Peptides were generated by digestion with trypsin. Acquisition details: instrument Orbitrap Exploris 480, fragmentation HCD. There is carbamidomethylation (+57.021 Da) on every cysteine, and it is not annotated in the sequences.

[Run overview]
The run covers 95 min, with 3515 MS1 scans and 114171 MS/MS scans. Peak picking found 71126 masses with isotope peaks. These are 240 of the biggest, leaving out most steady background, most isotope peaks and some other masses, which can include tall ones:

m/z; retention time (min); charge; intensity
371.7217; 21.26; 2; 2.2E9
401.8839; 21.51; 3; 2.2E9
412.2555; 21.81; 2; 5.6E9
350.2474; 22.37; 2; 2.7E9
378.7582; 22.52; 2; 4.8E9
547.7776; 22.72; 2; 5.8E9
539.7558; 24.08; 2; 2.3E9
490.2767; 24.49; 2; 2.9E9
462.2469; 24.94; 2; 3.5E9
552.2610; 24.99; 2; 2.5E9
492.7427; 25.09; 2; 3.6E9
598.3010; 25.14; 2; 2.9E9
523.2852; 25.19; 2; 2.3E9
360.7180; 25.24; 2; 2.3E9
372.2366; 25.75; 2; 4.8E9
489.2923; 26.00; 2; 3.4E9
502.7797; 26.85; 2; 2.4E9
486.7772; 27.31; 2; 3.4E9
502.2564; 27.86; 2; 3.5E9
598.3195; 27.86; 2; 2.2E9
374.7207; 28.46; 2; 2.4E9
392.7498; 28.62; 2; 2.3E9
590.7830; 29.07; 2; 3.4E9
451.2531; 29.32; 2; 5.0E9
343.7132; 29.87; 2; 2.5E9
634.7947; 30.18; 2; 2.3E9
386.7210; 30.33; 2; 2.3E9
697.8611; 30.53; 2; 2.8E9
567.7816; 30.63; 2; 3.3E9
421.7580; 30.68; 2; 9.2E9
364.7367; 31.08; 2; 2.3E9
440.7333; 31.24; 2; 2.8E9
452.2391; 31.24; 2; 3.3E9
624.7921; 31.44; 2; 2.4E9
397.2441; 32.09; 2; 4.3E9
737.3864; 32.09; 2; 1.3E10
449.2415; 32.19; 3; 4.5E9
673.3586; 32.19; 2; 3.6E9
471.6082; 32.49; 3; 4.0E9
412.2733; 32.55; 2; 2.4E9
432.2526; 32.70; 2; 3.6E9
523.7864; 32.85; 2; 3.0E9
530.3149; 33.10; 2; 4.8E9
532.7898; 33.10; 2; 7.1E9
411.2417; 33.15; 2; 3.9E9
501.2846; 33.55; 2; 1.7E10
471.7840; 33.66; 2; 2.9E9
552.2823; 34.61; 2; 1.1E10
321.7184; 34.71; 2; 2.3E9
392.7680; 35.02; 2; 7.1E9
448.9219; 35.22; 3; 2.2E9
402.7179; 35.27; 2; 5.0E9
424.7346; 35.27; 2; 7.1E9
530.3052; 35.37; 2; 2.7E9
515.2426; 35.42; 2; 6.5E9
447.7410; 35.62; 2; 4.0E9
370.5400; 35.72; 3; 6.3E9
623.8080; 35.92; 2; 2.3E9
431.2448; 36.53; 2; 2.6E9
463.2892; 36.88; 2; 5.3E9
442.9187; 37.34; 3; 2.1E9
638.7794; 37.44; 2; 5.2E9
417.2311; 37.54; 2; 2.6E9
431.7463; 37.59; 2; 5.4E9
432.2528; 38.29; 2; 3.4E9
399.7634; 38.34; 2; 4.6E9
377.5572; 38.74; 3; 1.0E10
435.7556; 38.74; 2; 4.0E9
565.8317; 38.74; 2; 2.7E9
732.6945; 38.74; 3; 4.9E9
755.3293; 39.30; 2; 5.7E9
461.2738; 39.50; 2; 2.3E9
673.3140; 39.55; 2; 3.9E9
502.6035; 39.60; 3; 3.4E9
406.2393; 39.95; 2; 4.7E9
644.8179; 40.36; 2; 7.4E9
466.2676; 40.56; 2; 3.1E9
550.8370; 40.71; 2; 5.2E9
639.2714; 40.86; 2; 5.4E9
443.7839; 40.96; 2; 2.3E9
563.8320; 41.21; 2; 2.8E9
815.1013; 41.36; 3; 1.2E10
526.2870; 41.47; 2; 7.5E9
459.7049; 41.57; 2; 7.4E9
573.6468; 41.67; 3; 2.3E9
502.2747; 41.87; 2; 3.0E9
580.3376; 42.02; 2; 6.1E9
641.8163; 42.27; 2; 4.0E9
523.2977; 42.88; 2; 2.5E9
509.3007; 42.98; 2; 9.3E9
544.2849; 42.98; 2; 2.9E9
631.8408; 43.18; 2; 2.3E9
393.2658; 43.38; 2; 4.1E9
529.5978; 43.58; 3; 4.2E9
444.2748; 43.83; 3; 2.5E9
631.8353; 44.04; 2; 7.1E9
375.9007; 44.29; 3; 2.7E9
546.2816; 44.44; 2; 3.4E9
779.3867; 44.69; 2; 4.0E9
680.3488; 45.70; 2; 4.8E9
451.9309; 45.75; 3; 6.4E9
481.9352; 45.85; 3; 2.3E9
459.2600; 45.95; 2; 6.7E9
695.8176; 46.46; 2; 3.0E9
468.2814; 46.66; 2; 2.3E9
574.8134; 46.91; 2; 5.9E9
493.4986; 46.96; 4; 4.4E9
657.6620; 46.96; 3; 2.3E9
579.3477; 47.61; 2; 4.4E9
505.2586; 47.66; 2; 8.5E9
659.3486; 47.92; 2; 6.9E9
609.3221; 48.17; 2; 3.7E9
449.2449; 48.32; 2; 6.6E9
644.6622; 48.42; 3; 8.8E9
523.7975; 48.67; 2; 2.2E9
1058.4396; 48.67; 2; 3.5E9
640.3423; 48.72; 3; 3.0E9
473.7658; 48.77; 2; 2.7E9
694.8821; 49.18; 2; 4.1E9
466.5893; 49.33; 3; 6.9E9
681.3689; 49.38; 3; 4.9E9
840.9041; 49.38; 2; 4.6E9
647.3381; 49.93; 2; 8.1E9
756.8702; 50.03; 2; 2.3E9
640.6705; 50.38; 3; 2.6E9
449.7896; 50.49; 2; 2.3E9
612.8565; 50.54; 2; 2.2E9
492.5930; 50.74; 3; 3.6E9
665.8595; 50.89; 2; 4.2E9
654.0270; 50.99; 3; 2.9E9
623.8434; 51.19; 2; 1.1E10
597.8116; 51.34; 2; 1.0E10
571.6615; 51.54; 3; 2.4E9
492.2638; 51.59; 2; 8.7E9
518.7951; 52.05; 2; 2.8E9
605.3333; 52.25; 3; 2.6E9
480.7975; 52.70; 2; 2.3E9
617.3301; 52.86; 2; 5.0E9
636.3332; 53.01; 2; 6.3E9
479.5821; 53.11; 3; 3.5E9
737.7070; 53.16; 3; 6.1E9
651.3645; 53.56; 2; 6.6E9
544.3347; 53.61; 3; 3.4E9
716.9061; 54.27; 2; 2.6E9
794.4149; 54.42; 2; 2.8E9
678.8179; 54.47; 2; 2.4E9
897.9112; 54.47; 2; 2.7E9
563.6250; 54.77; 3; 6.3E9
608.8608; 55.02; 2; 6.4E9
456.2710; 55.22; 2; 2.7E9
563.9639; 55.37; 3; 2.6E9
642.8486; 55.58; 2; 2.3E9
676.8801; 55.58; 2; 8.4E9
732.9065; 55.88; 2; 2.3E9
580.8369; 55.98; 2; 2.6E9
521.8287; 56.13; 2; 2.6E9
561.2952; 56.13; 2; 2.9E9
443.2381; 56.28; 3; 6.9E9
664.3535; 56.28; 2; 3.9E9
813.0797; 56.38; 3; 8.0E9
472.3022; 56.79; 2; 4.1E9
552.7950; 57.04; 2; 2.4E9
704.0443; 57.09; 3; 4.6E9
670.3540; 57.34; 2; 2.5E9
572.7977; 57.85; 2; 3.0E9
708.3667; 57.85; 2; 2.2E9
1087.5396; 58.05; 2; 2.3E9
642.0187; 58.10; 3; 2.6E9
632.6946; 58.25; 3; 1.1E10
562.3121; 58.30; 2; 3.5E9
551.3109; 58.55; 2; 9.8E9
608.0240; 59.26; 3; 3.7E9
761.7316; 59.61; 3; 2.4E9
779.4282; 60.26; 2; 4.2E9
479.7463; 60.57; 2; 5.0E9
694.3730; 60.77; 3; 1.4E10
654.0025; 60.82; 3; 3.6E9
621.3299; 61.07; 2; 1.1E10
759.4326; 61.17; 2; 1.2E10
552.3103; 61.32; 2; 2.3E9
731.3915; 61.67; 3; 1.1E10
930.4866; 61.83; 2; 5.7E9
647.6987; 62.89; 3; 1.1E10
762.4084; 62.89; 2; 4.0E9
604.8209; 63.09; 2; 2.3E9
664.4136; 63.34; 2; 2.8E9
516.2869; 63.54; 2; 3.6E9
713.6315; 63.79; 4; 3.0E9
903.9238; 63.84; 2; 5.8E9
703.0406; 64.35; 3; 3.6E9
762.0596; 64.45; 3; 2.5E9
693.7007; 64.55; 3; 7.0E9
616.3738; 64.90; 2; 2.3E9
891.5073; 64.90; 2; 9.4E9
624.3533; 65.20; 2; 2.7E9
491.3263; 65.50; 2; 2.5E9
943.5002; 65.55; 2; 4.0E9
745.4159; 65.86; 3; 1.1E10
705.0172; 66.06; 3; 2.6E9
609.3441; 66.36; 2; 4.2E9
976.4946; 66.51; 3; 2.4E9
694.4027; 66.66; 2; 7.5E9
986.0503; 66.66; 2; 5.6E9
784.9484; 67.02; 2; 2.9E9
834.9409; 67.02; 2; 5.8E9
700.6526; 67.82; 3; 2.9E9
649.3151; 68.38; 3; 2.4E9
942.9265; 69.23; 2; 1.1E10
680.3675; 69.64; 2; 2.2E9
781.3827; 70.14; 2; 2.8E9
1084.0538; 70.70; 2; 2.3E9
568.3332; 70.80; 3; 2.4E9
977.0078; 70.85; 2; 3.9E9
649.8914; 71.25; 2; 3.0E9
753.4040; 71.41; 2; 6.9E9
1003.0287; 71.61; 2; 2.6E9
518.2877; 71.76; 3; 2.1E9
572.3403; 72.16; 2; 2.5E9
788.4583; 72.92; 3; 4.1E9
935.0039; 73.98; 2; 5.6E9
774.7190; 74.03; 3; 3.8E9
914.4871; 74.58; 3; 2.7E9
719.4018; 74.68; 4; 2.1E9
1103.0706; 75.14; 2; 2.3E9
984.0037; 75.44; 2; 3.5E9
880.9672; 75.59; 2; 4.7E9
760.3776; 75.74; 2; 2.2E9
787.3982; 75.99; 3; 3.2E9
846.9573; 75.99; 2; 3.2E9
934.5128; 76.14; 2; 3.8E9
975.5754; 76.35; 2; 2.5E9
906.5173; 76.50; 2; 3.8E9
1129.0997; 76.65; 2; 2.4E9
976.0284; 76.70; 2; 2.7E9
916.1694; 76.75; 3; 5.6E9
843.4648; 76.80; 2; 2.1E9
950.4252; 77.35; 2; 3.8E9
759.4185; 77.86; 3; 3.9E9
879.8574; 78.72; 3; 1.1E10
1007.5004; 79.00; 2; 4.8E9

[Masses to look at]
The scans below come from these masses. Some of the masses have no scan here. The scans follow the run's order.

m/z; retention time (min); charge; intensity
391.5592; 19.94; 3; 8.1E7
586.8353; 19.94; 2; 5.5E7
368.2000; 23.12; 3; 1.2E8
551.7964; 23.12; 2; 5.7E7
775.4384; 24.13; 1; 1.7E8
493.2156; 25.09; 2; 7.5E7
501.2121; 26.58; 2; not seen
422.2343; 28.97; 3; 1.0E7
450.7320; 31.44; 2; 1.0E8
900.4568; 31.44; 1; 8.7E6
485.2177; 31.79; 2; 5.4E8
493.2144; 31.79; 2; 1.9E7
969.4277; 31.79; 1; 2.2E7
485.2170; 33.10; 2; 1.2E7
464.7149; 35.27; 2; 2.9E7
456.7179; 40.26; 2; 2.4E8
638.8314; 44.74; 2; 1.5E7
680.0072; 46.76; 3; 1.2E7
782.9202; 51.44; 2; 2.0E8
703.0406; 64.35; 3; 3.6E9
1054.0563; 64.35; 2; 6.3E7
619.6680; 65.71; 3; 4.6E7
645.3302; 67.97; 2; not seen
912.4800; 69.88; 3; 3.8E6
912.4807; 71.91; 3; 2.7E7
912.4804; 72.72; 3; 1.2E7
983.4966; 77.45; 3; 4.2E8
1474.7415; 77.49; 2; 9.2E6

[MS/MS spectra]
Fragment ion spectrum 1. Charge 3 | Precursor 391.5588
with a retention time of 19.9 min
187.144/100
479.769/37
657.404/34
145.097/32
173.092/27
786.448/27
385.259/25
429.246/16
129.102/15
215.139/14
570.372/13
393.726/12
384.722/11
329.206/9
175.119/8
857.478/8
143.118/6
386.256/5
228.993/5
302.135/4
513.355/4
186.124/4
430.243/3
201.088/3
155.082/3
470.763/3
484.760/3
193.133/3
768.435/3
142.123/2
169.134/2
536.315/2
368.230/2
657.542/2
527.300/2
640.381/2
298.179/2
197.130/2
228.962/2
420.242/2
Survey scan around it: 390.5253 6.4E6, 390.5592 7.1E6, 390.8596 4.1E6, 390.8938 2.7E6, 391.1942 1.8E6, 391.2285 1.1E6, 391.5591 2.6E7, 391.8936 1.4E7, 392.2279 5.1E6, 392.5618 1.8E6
Sequence: TLTAESGKPIR
Confidence: 0.99
Peak annotations: 145.097 -> internal TA-CO | 155.082 -> internal TA-H2O | 173.092 -> internal TA | 175.119 -> y1 | 186.124 -> internal GK | 187.144 -> a2 | 193.133 -> y3++ | 197.130 -> b2-H2O | 201.088 -> internal AE | 215.139 -> b2 | 298.179 -> b3-H2O | 302.135 -> internal TAE | 329.206 -> y6++ | 368.230 -> y3-NH3 | 384.722 -> y7-H2O++ | 385.259 -> y3 | 393.726 -> y7++ | 420.242 -> y8-H2O++ | 429.246 -> y8++ | 470.763 -> y9-H2O++ | 479.769 -> y9++ | 513.355 -> y4 | 527.300 -> y10-H2O++ | 536.315 -> y10++ | 570.372 -> y5 | 640.381 -> y6-NH3 | 657.404 -> y6 | 768.435 -> y7-H2O | 786.448 -> y7 | 857.478 -> y8

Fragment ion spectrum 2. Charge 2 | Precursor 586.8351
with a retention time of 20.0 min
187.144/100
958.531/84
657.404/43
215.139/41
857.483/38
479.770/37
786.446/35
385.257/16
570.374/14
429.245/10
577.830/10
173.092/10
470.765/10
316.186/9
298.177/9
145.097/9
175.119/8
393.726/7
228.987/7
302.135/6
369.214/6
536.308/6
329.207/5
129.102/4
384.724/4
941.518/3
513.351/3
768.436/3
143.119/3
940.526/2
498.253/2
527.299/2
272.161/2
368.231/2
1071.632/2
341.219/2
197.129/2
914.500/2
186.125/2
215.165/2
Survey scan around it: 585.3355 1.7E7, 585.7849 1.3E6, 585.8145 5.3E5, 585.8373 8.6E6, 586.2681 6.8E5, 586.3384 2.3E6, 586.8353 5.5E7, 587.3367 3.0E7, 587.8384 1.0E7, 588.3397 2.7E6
Same neutral mass as scan 1, at another charge and at about the same time. Recurring here: scan 1's y6, y6++, y7, y7++, y8, y8++, y9++ and y10++.
Sequence: TLTAESGKPIR
Confidence: 0.99
Peak annotations: 145.097 -> internal TA-CO | 173.092 -> internal TA | 175.119 -> y1 | 186.125 -> internal GK | 187.144 -> a2 | 197.129 -> b2-H2O | 215.139 -> b2 | 298.177 -> b3-H2O | 302.135 -> internal TAE | 316.186 -> b3 | 329.207 -> y6++ | 368.231 -> y3-NH3 | 369.214 -> b4-H2O | 384.724 -> y7-H2O++ | 385.257 -> y3 | 393.726 -> y7++ | 429.245 -> y8++ | 470.765 -> y9-H2O++ | 479.770 -> y9++ | 498.253 -> b5-H2O | 513.351 -> y4 | 536.308 -> y10++ | 570.374 -> y5 | 577.830 -> p-H2O++ | 657.404 -> y6 | 768.436 -> y7-H2O | 786.446 -> y7 | 857.483 -> y8 | 940.526 -> y9-H2O | 958.531 -> y9

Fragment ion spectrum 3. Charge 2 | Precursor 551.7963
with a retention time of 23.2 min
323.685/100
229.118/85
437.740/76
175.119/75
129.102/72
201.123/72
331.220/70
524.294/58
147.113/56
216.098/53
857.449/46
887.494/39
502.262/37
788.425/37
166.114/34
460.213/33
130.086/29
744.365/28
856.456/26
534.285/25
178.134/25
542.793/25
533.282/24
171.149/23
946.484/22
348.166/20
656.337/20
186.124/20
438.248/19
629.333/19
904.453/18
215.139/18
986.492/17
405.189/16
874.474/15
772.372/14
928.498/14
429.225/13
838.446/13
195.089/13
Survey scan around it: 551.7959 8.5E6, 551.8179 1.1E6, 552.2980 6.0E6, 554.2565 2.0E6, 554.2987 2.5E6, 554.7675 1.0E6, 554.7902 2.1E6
Sequence: VELDTVDRR
Confidence: 0.99
Peak annotations: 175.119 -> y1 | 201.123 -> a2 | 229.118 -> b2 | 323.685 -> y5++ | 331.220 -> y2 | 437.740 -> y7++ | 502.262 -> y8++ | 542.793 -> p-H2O++ | 629.333 -> y5-NH3 | 744.365 -> y6-NH3 | 772.372 -> b7 | 856.456 -> y7-H2O | 857.449 -> y7-NH3 | 874.474 -> y7 | 986.492 -> y8-NH3

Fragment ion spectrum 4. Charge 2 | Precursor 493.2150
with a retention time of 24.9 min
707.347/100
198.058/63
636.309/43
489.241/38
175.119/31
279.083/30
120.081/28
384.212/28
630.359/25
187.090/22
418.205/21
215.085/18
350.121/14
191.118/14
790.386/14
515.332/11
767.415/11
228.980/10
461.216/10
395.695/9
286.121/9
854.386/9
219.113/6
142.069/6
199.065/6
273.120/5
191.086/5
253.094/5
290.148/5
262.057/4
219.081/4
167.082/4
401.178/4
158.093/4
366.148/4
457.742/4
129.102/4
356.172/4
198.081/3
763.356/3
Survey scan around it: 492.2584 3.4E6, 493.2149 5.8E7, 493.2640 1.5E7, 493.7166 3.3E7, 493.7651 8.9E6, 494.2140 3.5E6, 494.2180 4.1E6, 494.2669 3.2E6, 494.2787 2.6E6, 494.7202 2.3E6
Sequence: MM[Oxidation]AFAGADR
Confidence: 0.95
Peak annotations: 120.081 -> Imm-F | 158.093 -> y1-NH3 | 175.119 -> y1 | 191.086 -> internal M[Oxidation]A-CO | 191.118 -> internal AF-CO | 215.085 -> b2-CH4SO | 219.081 -> internal M[Oxidation]A | 219.113 -> internal AF | 273.120 -> y2-NH3 | 279.083 -> b2 | 286.121 -> b3-CH4SO | 290.148 -> y2 | 350.121 -> b3 | 366.148 -> internal M[Oxidation]AF | 401.178 -> y4-NH3 | 418.205 -> y4 | 461.216 -> p-CH4SO++ | 489.241 -> y5 | 636.309 -> y6 | 707.347 -> y7 | 790.386 -> y8-CH4SO | 854.386 -> y8

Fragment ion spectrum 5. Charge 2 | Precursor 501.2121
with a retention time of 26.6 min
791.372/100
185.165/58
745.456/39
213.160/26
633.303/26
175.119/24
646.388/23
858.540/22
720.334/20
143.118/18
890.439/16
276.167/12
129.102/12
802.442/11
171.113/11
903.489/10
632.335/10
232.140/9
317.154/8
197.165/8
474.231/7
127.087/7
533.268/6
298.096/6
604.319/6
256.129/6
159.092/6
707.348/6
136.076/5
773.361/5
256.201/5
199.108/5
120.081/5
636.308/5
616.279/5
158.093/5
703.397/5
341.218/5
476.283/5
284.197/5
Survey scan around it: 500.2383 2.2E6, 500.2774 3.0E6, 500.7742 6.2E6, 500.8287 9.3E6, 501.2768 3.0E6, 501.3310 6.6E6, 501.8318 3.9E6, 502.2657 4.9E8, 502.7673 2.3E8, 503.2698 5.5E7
Compared with scan 4, the neutral mass is about 15.99 Da heavier. The peaks in common include scan 4's y1, y6 and y7.
Sequence: M[Oxidation]M[Oxidation]AFAGADR
Confidence: 0.90
Peak annotations: 120.081 -> Imm-F | 158.093 -> y1-NH3 | 175.119 -> y1 | 636.308 -> y6 | 707.348 -> y7

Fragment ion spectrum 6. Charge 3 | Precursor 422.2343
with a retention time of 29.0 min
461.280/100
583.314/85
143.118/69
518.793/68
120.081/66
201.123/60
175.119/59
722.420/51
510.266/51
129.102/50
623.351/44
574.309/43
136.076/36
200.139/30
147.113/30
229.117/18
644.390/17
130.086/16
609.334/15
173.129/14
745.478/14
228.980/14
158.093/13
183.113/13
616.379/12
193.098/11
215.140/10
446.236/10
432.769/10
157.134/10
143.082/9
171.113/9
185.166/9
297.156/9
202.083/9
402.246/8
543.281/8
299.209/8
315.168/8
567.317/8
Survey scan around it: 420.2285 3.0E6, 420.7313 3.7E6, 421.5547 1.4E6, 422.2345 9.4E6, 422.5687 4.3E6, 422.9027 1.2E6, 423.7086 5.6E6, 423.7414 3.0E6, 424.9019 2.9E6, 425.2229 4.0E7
Sequence: VEDGK[Methyl]VISTFR
Confidence: 0.90
Peak annotations: 120.081 -> Imm-F | 158.093 -> y1-NH3 | 175.119 -> y1 | 200.139 -> internal GK[Methyl] | 201.123 -> a2 | 229.117 -> b2 | 299.209 -> internal GK[Methyl]V | 315.168 -> internal DGK[Methyl] | 432.769 -> y7++ | 461.280 -> y8++ | 510.266 -> y4 | 518.793 -> y9++ | 543.281 -> b5 | 574.309 -> y10-H2O++ | 583.314 -> y10++ | 623.351 -> y5 | 722.420 -> y6

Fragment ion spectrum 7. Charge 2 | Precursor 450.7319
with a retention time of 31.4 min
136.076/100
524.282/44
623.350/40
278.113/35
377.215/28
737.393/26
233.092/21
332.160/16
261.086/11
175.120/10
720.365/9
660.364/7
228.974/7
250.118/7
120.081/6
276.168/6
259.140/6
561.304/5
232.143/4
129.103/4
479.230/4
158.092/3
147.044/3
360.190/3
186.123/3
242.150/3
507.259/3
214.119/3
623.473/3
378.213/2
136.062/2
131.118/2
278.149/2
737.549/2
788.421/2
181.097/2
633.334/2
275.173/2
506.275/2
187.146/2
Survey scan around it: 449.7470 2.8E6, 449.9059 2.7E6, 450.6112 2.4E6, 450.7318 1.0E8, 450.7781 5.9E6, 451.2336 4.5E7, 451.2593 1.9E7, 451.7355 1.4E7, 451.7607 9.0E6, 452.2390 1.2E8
Sequence: YNVFTTR
Confidence: 0.99
Peak annotations: 120.081 -> Imm-F | 136.076 -> Imm-Y | 158.092 -> y1-NH3 | 175.120 -> y1 | 186.123 -> internal NV-CO | 214.119 -> internal NV | 250.118 -> a2 | 259.140 -> y2-NH3 | 261.086 -> b2-NH3 | 276.168 -> y2 | 278.113 -> b2 | 360.190 -> y3-NH3 | 377.215 -> y3 | 506.275 -> y4-H2O | 507.259 -> y4-NH3 | 524.282 -> y4 | 623.350 -> y5 | 720.365 -> y6-NH3 | 737.393 -> y6

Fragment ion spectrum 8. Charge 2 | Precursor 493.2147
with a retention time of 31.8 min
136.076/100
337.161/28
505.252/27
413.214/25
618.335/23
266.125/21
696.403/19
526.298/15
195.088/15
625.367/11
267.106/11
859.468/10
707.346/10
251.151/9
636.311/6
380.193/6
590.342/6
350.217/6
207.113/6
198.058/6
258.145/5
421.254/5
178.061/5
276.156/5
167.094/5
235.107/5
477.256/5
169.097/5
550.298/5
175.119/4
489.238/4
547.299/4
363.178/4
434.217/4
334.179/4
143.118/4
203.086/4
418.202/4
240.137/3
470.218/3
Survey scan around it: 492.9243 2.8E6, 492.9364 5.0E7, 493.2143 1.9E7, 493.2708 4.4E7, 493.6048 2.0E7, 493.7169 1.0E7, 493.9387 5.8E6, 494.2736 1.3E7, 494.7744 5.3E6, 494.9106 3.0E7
Same precursor as scan 4, but 7 min later. A modification may sit on another residue here, which would move the fragments between the two sites. Shared peaks include that scan's y1, y4, y5, y6 and y7.
Sequence: M[Oxidation]MAFAGADR
Confidence: 0.65
Could also be: MM[Oxidation]AFAGADR (confidence 0.25)
The fragments leave the site open.
Peak annotations for the first candidate: 175.119 -> y1 | 418.202 -> y4 | 489.238 -> y5 | 636.311 -> y6 | 707.346 -> y7
Further peaks fit a co-eluting peptide: GHAAPALYAVLHEK/3 at m/z 492.94, with 195.088 -> b2 | 266.125 -> b3 | 276.156 -> y2 | 337.161 -> b4 | 413.214 -> y3 | 505.252 -> b6 | 526.298 -> y4 | 618.335 -> b7 | 625.367 -> y5 | 696.403 -> y6 | 859.468 -> y7

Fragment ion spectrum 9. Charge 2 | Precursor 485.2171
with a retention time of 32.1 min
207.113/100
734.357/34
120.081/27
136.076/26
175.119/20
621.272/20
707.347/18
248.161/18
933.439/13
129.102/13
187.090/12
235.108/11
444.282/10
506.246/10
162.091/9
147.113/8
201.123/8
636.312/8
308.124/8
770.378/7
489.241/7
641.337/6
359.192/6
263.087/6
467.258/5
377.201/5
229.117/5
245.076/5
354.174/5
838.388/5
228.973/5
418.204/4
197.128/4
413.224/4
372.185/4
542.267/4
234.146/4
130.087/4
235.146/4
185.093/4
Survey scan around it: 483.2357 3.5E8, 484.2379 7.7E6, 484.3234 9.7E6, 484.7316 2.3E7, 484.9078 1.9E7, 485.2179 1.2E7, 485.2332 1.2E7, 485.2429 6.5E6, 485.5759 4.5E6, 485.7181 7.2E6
Against scan 4, this peptide measures about 16.00 Da lighter. The peaks in common include that scan's y1, y4, y5, y6 and y7. Moved by the same mass: scan 4's b2 to 263.087, y8 to 838.388.
Sequence: MMAFAGADR
Confidence: 0.99
Peak annotations: 120.081 -> Imm-F | 175.119 -> y1 | 245.076 -> b2-H2O | 263.087 -> b2 | 354.174 -> y7++ | 418.204 -> y4 | 489.241 -> y5 | 636.312 -> y6 | 707.347 -> y7 | 838.388 -> y8
Further peaks fit a co-eluting peptide: SFLDEETK/2 at m/z 484.73, with 147.113 -> y1 | 235.108 -> b2 | 248.161 -> y2 | 377.201 -> y3 | 506.246 -> y4 | 621.272 -> y5 | 734.357 -> y6

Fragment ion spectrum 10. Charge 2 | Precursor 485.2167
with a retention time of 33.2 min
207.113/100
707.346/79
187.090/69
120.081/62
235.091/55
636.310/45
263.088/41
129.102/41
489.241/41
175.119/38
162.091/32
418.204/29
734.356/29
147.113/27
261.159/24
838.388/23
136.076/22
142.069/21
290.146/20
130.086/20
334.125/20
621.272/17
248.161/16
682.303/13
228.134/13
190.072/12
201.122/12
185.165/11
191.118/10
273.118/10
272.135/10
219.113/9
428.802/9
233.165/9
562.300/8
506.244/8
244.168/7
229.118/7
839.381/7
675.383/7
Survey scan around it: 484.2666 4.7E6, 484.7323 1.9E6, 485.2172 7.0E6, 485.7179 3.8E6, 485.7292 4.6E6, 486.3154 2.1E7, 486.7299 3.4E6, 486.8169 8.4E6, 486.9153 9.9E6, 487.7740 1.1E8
The same precursor as scan 9. Recurring here: that scan's b2, y1, y4, y5, y6, y7 and y8.
Sequence: MMAFAGADR
Confidence: 0.99
Peak annotations: 120.081 -> Imm-F | 175.119 -> y1 | 191.118 -> internal AF-CO | 219.113 -> internal AF | 235.091 -> a2 | 263.088 -> b2 | 272.135 -> y2-H2O | 273.118 -> y2-NH3 | 290.146 -> y2 | 334.125 -> b3 | 418.204 -> y4 | 489.241 -> y5 | 636.310 -> y6 | 707.346 -> y7 | 838.388 -> y8

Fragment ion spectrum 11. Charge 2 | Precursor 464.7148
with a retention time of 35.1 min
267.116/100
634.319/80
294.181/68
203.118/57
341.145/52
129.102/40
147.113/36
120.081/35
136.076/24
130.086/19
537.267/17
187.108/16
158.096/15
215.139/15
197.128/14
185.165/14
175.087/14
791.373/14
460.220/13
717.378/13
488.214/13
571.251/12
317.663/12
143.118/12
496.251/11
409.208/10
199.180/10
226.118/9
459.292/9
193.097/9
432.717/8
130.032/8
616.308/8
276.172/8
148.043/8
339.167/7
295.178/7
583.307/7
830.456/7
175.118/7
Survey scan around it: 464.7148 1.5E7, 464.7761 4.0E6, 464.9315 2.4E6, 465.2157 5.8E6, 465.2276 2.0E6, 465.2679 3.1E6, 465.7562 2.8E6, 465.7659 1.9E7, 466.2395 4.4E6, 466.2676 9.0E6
Sequence: M[Oxidation]FPGADFK
Confidence: 0.99
Peak annotations: 120.081 -> Imm-F | 129.102 -> y1-H2O | 130.086 -> y1-NH3 | 147.113 -> y1 | 226.118 -> internal PGA | 267.116 -> a2 | 276.172 -> y2-H2O | 294.181 -> y2 | 317.663 -> y6++ | 341.145 -> internal PGAD | 409.208 -> y3 | 432.717 -> p-CH4SO++ | 488.214 -> internal PGADF | 537.267 -> y5 | 571.251 -> b6-CH4SO | 616.308 -> y6-H2O | 634.319 -> y6

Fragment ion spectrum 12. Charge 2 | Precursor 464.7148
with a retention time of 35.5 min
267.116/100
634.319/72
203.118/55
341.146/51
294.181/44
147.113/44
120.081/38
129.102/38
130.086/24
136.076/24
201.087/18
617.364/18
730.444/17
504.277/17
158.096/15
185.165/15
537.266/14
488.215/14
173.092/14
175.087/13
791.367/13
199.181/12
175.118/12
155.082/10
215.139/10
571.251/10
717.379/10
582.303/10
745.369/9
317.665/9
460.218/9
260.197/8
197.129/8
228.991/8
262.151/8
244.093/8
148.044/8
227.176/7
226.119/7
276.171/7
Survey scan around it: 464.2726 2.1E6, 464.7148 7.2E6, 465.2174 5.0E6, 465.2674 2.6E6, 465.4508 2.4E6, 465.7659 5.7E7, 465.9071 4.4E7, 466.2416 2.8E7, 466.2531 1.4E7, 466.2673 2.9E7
The same precursor as scan 11 and at about the same time. Recurring here: that scan's y1, y2, y5, y6 and y6++.
Sequence: M[Oxidation]FPGADFK
Confidence: 0.99
Peak annotations: 120.081 -> Imm-F | 129.102 -> y1-H2O | 130.086 -> y1-NH3 | 147.113 -> y1 | 155.082 -> internal PG | 226.119 -> internal PGA | 244.093 -> internal GAD | 267.116 -> a2 | 276.171 -> y2-H2O | 294.181 -> y2 | 317.665 -> y6++ | 341.146 -> internal PGAD | 488.215 -> internal PGADF | 537.266 -> y5 | 571.251 -> b6-CH4SO | 634.319 -> y6

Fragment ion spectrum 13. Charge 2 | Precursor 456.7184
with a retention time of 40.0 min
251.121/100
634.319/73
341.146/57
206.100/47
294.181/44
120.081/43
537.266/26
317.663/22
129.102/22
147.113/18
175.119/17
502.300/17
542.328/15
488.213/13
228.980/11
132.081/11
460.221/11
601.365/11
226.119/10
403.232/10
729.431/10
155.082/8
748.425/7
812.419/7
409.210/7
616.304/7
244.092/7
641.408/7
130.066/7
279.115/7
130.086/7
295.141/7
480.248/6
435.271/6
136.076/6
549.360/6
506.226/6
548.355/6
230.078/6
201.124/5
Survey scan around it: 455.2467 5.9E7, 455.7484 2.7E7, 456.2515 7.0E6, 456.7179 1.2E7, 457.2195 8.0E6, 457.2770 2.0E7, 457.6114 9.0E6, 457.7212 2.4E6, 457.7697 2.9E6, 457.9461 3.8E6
Against scan 11, the neutral mass is about 15.99 Da lighter. The peaks in common include that scan's y1, y2, y3, y5, y6 and y6++.
Sequence: MFPGADFK
Confidence: 0.99
Peak annotations: 120.081 -> Imm-F | 129.102 -> y1-H2O | 130.086 -> y1-NH3 | 147.113 -> y1 | 155.082 -> internal PG | 226.119 -> internal PGA | 244.092 -> internal GAD | 251.121 -> a2 | 279.115 -> b2 | 294.181 -> y2 | 317.663 -> y6++ | 341.146 -> internal PGAD | 409.210 -> y3 | 480.248 -> y4 | 488.213 -> internal PGADF | 537.266 -> y5 | 616.304 -> y6-H2O | 634.319 -> y6

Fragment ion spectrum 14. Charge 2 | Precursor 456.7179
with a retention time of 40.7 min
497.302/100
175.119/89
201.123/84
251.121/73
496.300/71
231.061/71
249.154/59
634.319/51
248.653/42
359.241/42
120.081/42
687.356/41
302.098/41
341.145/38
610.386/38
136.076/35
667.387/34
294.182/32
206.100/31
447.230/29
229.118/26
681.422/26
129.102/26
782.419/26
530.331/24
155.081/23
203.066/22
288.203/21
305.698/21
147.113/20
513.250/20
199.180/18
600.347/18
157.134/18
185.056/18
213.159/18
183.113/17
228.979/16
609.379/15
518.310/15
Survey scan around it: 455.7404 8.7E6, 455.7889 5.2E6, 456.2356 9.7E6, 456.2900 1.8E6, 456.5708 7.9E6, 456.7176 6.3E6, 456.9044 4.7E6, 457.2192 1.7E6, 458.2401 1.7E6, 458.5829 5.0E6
Same precursor as scan 13. Recurring here: scan 13's y1, y2 and y6.
Sequence: MFPGADFK
Confidence: 0.90
Peak annotations: 120.081 -> Imm-F | 129.102 -> y1-H2O | 147.113 -> y1 | 251.121 -> a2 | 294.182 -> y2 | 634.319 -> y6

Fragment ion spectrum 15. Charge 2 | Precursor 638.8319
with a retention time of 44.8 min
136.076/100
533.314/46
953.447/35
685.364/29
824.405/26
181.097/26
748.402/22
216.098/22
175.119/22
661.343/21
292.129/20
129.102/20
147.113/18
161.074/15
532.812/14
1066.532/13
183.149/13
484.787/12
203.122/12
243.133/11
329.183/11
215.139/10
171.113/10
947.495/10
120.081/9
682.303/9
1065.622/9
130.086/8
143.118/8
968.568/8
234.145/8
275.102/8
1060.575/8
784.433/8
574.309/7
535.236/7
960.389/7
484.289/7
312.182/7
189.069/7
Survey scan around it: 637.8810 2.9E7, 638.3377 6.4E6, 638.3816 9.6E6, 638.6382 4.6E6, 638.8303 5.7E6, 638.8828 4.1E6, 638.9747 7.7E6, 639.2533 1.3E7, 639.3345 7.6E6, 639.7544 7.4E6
Sequence: LGSDGVGAASAIMK
Confidence: 0.60
Peak annotations: 129.102 -> y1-H2O | 130.086 -> y1-NH3 | 143.118 -> a2 | 147.113 -> y1 | 171.113 -> b2 | 748.402 -> y8

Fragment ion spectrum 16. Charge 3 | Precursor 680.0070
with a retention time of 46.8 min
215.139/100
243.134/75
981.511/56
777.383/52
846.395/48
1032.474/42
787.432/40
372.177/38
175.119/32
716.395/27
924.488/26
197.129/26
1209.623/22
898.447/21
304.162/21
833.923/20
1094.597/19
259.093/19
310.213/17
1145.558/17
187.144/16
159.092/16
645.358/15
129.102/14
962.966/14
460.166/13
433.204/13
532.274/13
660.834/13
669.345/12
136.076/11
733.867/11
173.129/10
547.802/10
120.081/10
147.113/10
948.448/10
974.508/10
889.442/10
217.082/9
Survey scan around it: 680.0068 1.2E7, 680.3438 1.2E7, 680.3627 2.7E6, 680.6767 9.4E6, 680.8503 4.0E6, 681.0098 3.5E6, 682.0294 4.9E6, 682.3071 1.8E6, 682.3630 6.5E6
Sequence: IEEISEQDLGHAALVEER
Confidence: 0.99
Peak annotations: 175.119 -> y1 | 215.139 -> a2 | 217.082 -> internal SE | 243.134 -> b2 | 259.093 -> internal EE | 304.162 -> y2 | 372.177 -> b3 | 433.204 -> y3 | 460.166 -> internal SEQD | 532.274 -> y4 | 547.802 -> y10++ | 645.358 -> y5 | 660.834 -> y12-NH3++ | 669.345 -> y12++ | 716.395 -> y6 | 733.867 -> y13++ | 777.383 -> y14++ | 787.432 -> y7 | 833.923 -> y15++ | 889.442 -> y16-H2O++ | 898.447 -> y16++ | 924.488 -> y8 | 962.966 -> y17++ | 981.511 -> y9 | 1094.597 -> y10 | 1209.623 -> y11

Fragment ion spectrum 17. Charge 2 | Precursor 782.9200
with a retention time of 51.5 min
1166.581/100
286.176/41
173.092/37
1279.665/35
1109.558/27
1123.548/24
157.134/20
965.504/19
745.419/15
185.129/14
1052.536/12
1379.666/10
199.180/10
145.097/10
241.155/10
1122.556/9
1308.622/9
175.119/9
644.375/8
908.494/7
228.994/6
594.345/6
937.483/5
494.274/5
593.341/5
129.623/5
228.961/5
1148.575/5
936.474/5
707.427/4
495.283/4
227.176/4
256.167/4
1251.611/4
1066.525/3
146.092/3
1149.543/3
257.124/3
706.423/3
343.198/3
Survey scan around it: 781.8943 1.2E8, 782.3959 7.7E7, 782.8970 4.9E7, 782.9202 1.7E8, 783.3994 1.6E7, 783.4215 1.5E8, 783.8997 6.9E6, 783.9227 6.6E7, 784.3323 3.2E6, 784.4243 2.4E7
Sequence: TAIIGGSGYTGGELLR
Confidence: 0.99
Peak annotations: 145.097 -> a2 | 157.134 -> internal AI-CO | 173.092 -> b2 | 175.119 -> y1 | 185.129 -> internal AI | 199.180 -> internal II-CO | 227.176 -> internal II | 286.176 -> b3 | 644.375 -> y6 | 745.419 -> y7 | 908.494 -> y8 | 965.504 -> y9 | 1052.536 -> y10 | 1109.558 -> y11 | 1148.575 -> y12-H2O | 1149.543 -> y12-NH3 | 1166.581 -> y12 | 1279.665 -> y13

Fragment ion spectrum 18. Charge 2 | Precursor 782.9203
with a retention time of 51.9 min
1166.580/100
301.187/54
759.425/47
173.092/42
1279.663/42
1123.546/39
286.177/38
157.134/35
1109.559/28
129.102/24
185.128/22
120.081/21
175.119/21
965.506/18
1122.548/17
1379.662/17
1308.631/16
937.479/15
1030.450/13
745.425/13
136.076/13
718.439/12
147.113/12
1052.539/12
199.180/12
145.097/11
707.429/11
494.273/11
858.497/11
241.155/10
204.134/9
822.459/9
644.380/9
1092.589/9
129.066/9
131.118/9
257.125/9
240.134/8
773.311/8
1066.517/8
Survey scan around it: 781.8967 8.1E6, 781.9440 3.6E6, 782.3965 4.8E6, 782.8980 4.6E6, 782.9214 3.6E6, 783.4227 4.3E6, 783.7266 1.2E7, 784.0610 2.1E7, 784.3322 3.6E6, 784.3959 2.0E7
Same precursor as scan 17 and at about the same time. Recurring here: that scan's b3, y1, y7, y9, y10, y11, y12 and y13.
Sequence: TAIIGGSGYTGGELLR
Confidence: 0.99
Peak annotations: 136.076 -> Imm-Y | 145.097 -> a2 | 157.134 -> internal AI-CO | 173.092 -> b2 | 175.119 -> y1 | 185.128 -> internal AI | 286.177 -> b3 | 745.425 -> y7 | 965.506 -> y9 | 1052.539 -> y10 | 1109.559 -> y11 | 1166.580 -> y12 | 1279.663 -> y13
Further peaks fit a co-eluting peptide: KEPGEMTQEVGASFVPSSVIEK/3 at m/z 783.73, with 147.113 -> y1 | 759.425 -> y7 | 858.497 -> y8 | 1030.450 -> b9 | 1092.589 -> y10

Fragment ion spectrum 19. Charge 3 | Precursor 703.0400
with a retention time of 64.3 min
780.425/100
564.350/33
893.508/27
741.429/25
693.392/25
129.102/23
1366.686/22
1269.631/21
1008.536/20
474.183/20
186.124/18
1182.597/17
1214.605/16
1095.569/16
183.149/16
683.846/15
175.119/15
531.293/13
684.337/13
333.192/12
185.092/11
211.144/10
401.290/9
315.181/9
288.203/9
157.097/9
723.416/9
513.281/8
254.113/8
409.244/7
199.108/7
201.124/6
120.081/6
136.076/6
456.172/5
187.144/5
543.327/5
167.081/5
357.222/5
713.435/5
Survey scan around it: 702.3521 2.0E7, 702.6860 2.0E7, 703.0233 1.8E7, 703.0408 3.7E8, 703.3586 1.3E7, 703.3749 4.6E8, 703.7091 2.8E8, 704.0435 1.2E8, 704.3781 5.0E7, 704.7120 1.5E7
Sequence: no peptide assigned

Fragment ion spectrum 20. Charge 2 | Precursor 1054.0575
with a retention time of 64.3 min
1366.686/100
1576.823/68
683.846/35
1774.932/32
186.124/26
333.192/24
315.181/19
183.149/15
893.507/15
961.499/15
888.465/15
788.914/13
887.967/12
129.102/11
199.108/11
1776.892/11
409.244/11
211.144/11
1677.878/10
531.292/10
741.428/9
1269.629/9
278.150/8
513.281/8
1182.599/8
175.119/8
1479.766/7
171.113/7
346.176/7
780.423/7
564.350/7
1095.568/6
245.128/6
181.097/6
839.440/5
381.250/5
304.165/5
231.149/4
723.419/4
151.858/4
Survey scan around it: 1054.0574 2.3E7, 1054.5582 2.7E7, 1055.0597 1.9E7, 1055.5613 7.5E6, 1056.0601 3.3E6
Sequence: none found

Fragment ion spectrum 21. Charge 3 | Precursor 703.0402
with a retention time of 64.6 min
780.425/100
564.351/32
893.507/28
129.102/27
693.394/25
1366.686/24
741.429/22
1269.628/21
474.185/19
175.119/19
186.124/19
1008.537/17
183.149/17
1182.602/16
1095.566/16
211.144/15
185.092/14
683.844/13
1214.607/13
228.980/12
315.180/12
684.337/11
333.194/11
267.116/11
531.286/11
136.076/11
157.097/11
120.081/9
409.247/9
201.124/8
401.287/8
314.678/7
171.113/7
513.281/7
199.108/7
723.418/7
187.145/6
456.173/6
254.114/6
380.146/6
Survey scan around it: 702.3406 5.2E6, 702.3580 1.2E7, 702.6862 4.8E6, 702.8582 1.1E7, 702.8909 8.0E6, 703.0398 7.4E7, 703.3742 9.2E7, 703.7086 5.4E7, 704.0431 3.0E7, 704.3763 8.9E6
Sequence: none found

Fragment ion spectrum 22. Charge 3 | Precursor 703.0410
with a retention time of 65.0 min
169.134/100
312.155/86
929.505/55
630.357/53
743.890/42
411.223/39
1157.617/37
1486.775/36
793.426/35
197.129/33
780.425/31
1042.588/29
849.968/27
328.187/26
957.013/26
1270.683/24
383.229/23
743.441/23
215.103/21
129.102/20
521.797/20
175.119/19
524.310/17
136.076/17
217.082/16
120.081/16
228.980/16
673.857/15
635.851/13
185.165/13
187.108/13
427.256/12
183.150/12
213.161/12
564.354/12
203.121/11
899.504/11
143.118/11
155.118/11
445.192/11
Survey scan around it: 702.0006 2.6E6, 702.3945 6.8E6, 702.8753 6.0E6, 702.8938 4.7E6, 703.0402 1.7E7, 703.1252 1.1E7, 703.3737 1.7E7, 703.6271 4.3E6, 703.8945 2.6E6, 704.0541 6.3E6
Sequence: GK[Methyl]FPTPLPSSSDVSEYILR
Confidence: 0.20
Could also be: GKFPTPLPSSSD[Methyl]VSEYILR (confidence 0.15)
The fragments leave the site open.
Peak annotations for the first candidate: 120.081 -> Imm-F | 136.076 -> Imm-Y | 175.119 -> y1 | 564.354 -> y4 | 780.425 -> y6

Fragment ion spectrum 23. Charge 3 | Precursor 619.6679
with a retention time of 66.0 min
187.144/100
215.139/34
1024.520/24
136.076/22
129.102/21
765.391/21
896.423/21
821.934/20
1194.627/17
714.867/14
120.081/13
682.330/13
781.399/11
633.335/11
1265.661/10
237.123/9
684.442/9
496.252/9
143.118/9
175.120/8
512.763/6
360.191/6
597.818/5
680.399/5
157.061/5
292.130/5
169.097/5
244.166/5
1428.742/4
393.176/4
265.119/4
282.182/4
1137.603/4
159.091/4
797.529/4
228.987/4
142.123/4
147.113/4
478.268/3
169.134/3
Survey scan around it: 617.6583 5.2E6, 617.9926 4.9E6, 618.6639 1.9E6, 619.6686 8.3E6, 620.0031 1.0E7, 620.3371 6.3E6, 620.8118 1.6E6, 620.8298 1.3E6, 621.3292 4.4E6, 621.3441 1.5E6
Sequence: TLLTYAGIKDVWSFSR
Confidence: 0.99
Peak annotations: 120.081 -> Imm-F | 136.076 -> Imm-Y | 159.091 -> Imm-W | 175.120 -> y1 | 187.144 -> a2 | 215.139 -> b2 | 237.123 -> internal TY-CO | 265.119 -> internal TY | 292.130 -> internal YAG | 393.176 -> internal TYAG | 496.252 -> y4 | 512.763 -> y8++ | 597.818 -> y10++ | 633.335 -> y11++ | 682.330 -> y5 | 714.867 -> y12++ | 765.391 -> y13++ | 781.399 -> y6 | 821.934 -> y14++ | 896.423 -> y7 | 1024.520 -> y8 | 1137.603 -> y9 | 1194.627 -> y10 | 1265.661 -> y11

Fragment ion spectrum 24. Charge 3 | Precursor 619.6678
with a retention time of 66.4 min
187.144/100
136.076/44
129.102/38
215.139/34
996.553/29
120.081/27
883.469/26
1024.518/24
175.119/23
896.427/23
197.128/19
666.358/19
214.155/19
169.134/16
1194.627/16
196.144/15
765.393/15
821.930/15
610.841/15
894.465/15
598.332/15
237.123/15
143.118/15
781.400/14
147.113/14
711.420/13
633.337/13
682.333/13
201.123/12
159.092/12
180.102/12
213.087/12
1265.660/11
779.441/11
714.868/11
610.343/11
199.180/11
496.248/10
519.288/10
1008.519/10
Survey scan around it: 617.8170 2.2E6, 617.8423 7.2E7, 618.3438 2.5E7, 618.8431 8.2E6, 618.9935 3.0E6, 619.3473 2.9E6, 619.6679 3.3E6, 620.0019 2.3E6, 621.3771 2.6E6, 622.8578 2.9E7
The same precursor as scan 23 and at about the same time. Shared peaks include that scan's y7, y8, y10, y11, y11++, y12++, y13++ and y14++.
Sequence: TLLTYAGIKDVWSFSR
Confidence: 0.99
Peak annotations: 120.081 -> Imm-F | 136.076 -> Imm-Y | 159.092 -> Imm-W | 175.119 -> y1 | 187.144 -> a2 | 197.128 -> b2-H2O | 215.139 -> b2 | 496.248 -> y4 | 633.337 -> y11++ | 682.333 -> y5 | 714.868 -> y12++ | 765.393 -> y13++ | 781.400 -> y6 | 821.930 -> y14++ | 896.427 -> y7 | 1024.518 -> y8 | 1194.627 -> y10 | 1265.660 -> y11

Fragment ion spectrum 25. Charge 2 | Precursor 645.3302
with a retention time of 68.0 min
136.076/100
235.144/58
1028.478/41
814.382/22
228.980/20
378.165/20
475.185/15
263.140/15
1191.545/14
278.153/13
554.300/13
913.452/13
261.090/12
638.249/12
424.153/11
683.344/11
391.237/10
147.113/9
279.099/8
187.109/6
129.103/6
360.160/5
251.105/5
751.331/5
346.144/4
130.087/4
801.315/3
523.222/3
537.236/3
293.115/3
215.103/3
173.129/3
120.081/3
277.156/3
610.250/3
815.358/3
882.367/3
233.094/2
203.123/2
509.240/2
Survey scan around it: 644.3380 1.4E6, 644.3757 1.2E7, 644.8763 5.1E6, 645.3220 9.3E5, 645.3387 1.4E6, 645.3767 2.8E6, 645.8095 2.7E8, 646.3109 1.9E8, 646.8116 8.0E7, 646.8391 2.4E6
Sequence: no confident match
Seems to contain ions of: VYDVMEYLMK/2 at m/z 645.81, with 147.113 -> y1 | 263.140 -> b2 | 278.153 -> y2 | 378.165 -> b3 | 391.237 -> y3 | 554.300 -> y4 | 683.344 -> y5 | 814.382 -> y6 | 913.452 -> y7 | 1028.478 -> y8 | 1191.545 -> y9

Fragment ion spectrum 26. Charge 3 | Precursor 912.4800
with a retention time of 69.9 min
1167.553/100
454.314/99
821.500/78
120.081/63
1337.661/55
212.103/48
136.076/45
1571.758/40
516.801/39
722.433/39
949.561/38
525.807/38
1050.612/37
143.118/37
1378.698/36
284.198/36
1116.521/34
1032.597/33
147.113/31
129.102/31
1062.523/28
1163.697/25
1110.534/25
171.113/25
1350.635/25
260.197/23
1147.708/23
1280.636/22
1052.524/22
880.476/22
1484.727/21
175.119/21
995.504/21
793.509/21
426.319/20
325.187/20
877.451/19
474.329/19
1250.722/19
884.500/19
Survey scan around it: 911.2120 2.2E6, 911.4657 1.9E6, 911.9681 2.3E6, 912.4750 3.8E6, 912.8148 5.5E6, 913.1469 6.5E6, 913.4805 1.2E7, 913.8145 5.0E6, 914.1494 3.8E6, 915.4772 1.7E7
Sequence: RIAIPNGVQTISFGLGDDYNETILK as its M+1 isotope
Confidence: 0.90
Peak annotations: 120.081 -> Imm-F | 129.102 -> y1-H2O | 136.076 -> Imm-Y | 143.118 -> internal GL-CO | 147.113 -> y1 | 171.113 -> internal GL | 212.103 -> internal PN | 260.197 -> y2 | 325.187 -> internal IPN | 426.319 -> a4 | 454.314 -> b4 | 474.329 -> y4 | 516.801 -> b10-H2O++ | 525.807 -> b10++ | 722.433 -> b7 | 793.509 -> a8 | 821.500 -> b8 | 880.476 -> y7 | 949.561 -> b9 | 995.504 -> y8 | 1032.597 -> b10-H2O | 1050.612 -> b10 | 1110.534 -> y9 | 1163.697 -> b11 | 1167.553 -> y10 | 1250.722 -> b12 | 1280.636 -> y11 | 1337.661 -> y12 | 1484.727 -> y13 | 1571.758 -> y14

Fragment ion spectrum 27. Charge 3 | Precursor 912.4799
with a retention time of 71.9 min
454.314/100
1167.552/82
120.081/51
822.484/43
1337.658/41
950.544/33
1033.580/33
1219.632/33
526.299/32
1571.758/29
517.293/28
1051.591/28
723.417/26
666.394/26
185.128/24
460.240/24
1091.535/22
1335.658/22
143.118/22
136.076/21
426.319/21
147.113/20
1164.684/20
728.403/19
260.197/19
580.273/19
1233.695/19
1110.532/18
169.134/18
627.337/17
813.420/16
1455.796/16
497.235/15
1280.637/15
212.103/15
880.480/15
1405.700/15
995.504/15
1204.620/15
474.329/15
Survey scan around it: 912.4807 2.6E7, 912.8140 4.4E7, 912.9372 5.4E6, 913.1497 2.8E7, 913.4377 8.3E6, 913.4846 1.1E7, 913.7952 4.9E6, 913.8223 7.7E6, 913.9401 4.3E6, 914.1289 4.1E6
Sequence: RIAIPN[Deamidated]GVQTISFGLGDDYNETILK
Confidence: 0.98
Peak annotations: 120.081 -> Imm-F | 136.076 -> Imm-Y | 147.113 -> y1 | 185.128 -> internal IA | 260.197 -> y2 | 426.319 -> a4 | 454.314 -> b4 | 474.329 -> y4 | 497.235 -> internal PN[Deamidated]GVQ | 517.293 -> b10-H2O++ | 526.299 -> b10++ | 666.394 -> b6 | 723.417 -> b7 | 728.403 -> b14++ | 822.484 -> b8 | 880.480 -> y7 | 950.544 -> b9 | 995.504 -> y8 | 1033.580 -> b10-H2O | 1051.591 -> b10 | 1110.532 -> y9 | 1164.684 -> b11 | 1167.552 -> y10 | 1233.695 -> b12-H2O | 1280.637 -> y11 | 1337.658 -> y12 | 1455.796 -> b14 | 1571.758 -> y14

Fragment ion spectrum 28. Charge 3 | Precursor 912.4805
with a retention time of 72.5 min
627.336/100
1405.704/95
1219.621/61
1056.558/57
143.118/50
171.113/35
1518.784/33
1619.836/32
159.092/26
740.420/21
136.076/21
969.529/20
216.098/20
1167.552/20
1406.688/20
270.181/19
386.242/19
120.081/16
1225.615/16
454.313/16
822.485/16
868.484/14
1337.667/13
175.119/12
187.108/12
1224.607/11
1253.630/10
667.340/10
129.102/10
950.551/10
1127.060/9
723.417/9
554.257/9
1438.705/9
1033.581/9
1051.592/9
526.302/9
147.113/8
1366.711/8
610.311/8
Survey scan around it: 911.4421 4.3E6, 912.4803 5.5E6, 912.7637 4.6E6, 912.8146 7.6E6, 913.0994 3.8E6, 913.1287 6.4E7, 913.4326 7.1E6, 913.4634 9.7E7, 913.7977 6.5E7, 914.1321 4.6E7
The same precursor as scan 27. The peaks in common include scan 27's b7, b8, b9, b10, b10++, y1, y10 and y12.
Sequence: RIAIPN[Deamidated]GVQTISFGLGDDYNETILK
Confidence: 0.85
Peak annotations: 120.081 -> Imm-F | 129.102 -> y1-H2O | 136.076 -> Imm-Y | 147.113 -> y1 | 454.313 -> b4 | 526.302 -> b10++ | 723.417 -> b7 | 822.485 -> b8 | 950.551 -> b9 | 1033.581 -> b10-H2O | 1051.592 -> b10 | 1167.552 -> y10 | 1224.607 -> y23-H2O++ | 1337.667 -> y12

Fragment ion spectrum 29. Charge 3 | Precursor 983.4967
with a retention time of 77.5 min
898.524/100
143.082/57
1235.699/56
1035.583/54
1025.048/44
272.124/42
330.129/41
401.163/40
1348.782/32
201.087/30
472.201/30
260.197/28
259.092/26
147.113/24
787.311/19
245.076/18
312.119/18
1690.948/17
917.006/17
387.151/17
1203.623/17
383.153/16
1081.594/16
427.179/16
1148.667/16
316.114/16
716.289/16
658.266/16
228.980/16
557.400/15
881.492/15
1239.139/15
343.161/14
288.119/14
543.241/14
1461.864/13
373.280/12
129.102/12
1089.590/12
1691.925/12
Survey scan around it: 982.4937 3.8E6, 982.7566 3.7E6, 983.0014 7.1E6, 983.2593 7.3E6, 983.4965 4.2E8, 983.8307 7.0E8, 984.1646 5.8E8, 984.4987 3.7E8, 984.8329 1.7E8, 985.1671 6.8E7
Sequence: AAEEAADEISEAANDLLSLHPEDLALLK
Confidence: 0.99
Peak annotations: 129.102 -> y1-H2O | 143.082 -> b2 | 147.113 -> y1 | 201.087 -> internal AE | 245.076 -> internal DE | 259.092 -> internal EE | 260.197 -> y2 | 272.124 -> b3 | 288.119 -> internal SEA | 312.119 -> internal AEE-H2O | 316.114 -> internal ADE | 330.129 -> internal AEE | 343.161 -> internal NDL | 373.280 -> y3 | 383.153 -> b4-H2O | 387.151 -> internal EAAD | 401.163 -> b4 | 472.201 -> b5 | 543.241 -> b6 | 557.400 -> y5 | 658.266 -> b7 | 787.311 -> b8 | 881.492 -> y16++ | 898.524 -> y8 | 917.006 -> y17++ | 1025.048 -> y19++ | 1035.583 -> y9 | 1081.594 -> y20++ | 1148.667 -> y10 | 1203.623 -> y22++ | 1235.699 -> y11 | 1239.139 -> y23++ | 1348.782 -> y12 | 1461.864 -> y13 | 1690.948 -> y15

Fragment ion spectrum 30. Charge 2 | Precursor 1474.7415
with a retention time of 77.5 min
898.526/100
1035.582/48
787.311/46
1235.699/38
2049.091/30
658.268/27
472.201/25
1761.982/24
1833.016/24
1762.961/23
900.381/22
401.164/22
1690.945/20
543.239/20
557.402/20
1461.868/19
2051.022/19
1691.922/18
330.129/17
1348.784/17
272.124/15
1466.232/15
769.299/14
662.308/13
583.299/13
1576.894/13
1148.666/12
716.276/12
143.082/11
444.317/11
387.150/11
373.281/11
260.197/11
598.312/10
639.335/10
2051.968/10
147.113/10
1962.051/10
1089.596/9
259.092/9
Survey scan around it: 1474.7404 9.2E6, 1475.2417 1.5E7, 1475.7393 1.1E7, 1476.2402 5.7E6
The same neutral mass as scan 29, in a different charge state and at about the same time. Recurring here: scan 29's y5, y8, y9, y10, y11, y12, y13 and y15.
Sequence: AAEEAADEISEAANDLLSLHPEDLALLK
Confidence: 0.99
Peak annotations: 143.082 -> b2 | 147.113 -> y1 | 259.092 -> internal EE | 260.197 -> y2 | 272.124 -> b3 | 330.129 -> internal AEE | 373.281 -> y3 | 387.150 -> internal EAAD | 401.164 -> b4 | 444.317 -> y4 | 472.201 -> b5 | 543.239 -> b6 | 557.402 -> y5 | 639.335 -> internal PEDLAL | 658.268 -> b7 | 769.299 -> b8-H2O | 787.311 -> b8 | 898.526 -> y8 | 1035.582 -> y9 | 1148.666 -> y10 | 1235.699 -> y11 | 1348.784 -> y12 | 1461.868 -> y13 | 1466.232 -> p-NH3++ | 1576.894 -> y14 | 1690.945 -> y15 | 1761.982 -> y16 | 1833.016 -> y17 | 1962.051 -> y18 | 2049.091 -> y19

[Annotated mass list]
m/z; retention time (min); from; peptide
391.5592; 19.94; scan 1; TLTAESGKPIR
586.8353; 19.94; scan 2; TLTAESGKPIR
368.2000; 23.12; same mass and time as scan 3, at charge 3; VELDTVDRR
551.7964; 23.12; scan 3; VELDTVDRR
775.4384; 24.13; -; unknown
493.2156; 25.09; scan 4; MM[Oxidation]AFAGADR
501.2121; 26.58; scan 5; M[Oxidation]M[Oxidation]AFAGADR
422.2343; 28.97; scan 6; VEDGK[Methyl]VISTFR
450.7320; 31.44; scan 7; YNVFTTR
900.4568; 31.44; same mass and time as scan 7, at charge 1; YNVFTTR
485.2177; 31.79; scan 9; MMAFAGADR
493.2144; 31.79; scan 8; M[Oxidation]MAFAGADR (site uncertain)
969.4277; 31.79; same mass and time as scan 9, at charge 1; MMAFAGADR
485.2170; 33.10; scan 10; MMAFAGADR
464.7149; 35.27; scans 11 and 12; M[Oxidation]FPGADFK
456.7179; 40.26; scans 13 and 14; MFPGADFK
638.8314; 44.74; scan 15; LGSDGVGAASAIMK (uncertain)
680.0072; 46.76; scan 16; IEEISEQDLGHAALVEER
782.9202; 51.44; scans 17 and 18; TAIIGGSGYTGGELLR
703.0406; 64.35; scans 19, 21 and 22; GK[Methyl]FPTPLPSSSDVSEYILR (only a guess)
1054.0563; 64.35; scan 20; unknown
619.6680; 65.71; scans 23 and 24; TLLTYAGIKDVWSFSR
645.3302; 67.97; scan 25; unknown
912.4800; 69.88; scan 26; RIAIPNGVQTISFGLGDDYNETILK as its M+1 isotope
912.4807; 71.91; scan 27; RIAIPN[Deamidated]GVQTISFGLGDDYNETILK
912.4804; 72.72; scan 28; RIAIPN[Deamidated]GVQTISFGLGDDYNETILK
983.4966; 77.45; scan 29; AAEEAADEISEAANDLLSLHPEDLALLK
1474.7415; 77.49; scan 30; AAEEAADEISEAANDLLSLHPEDLALLK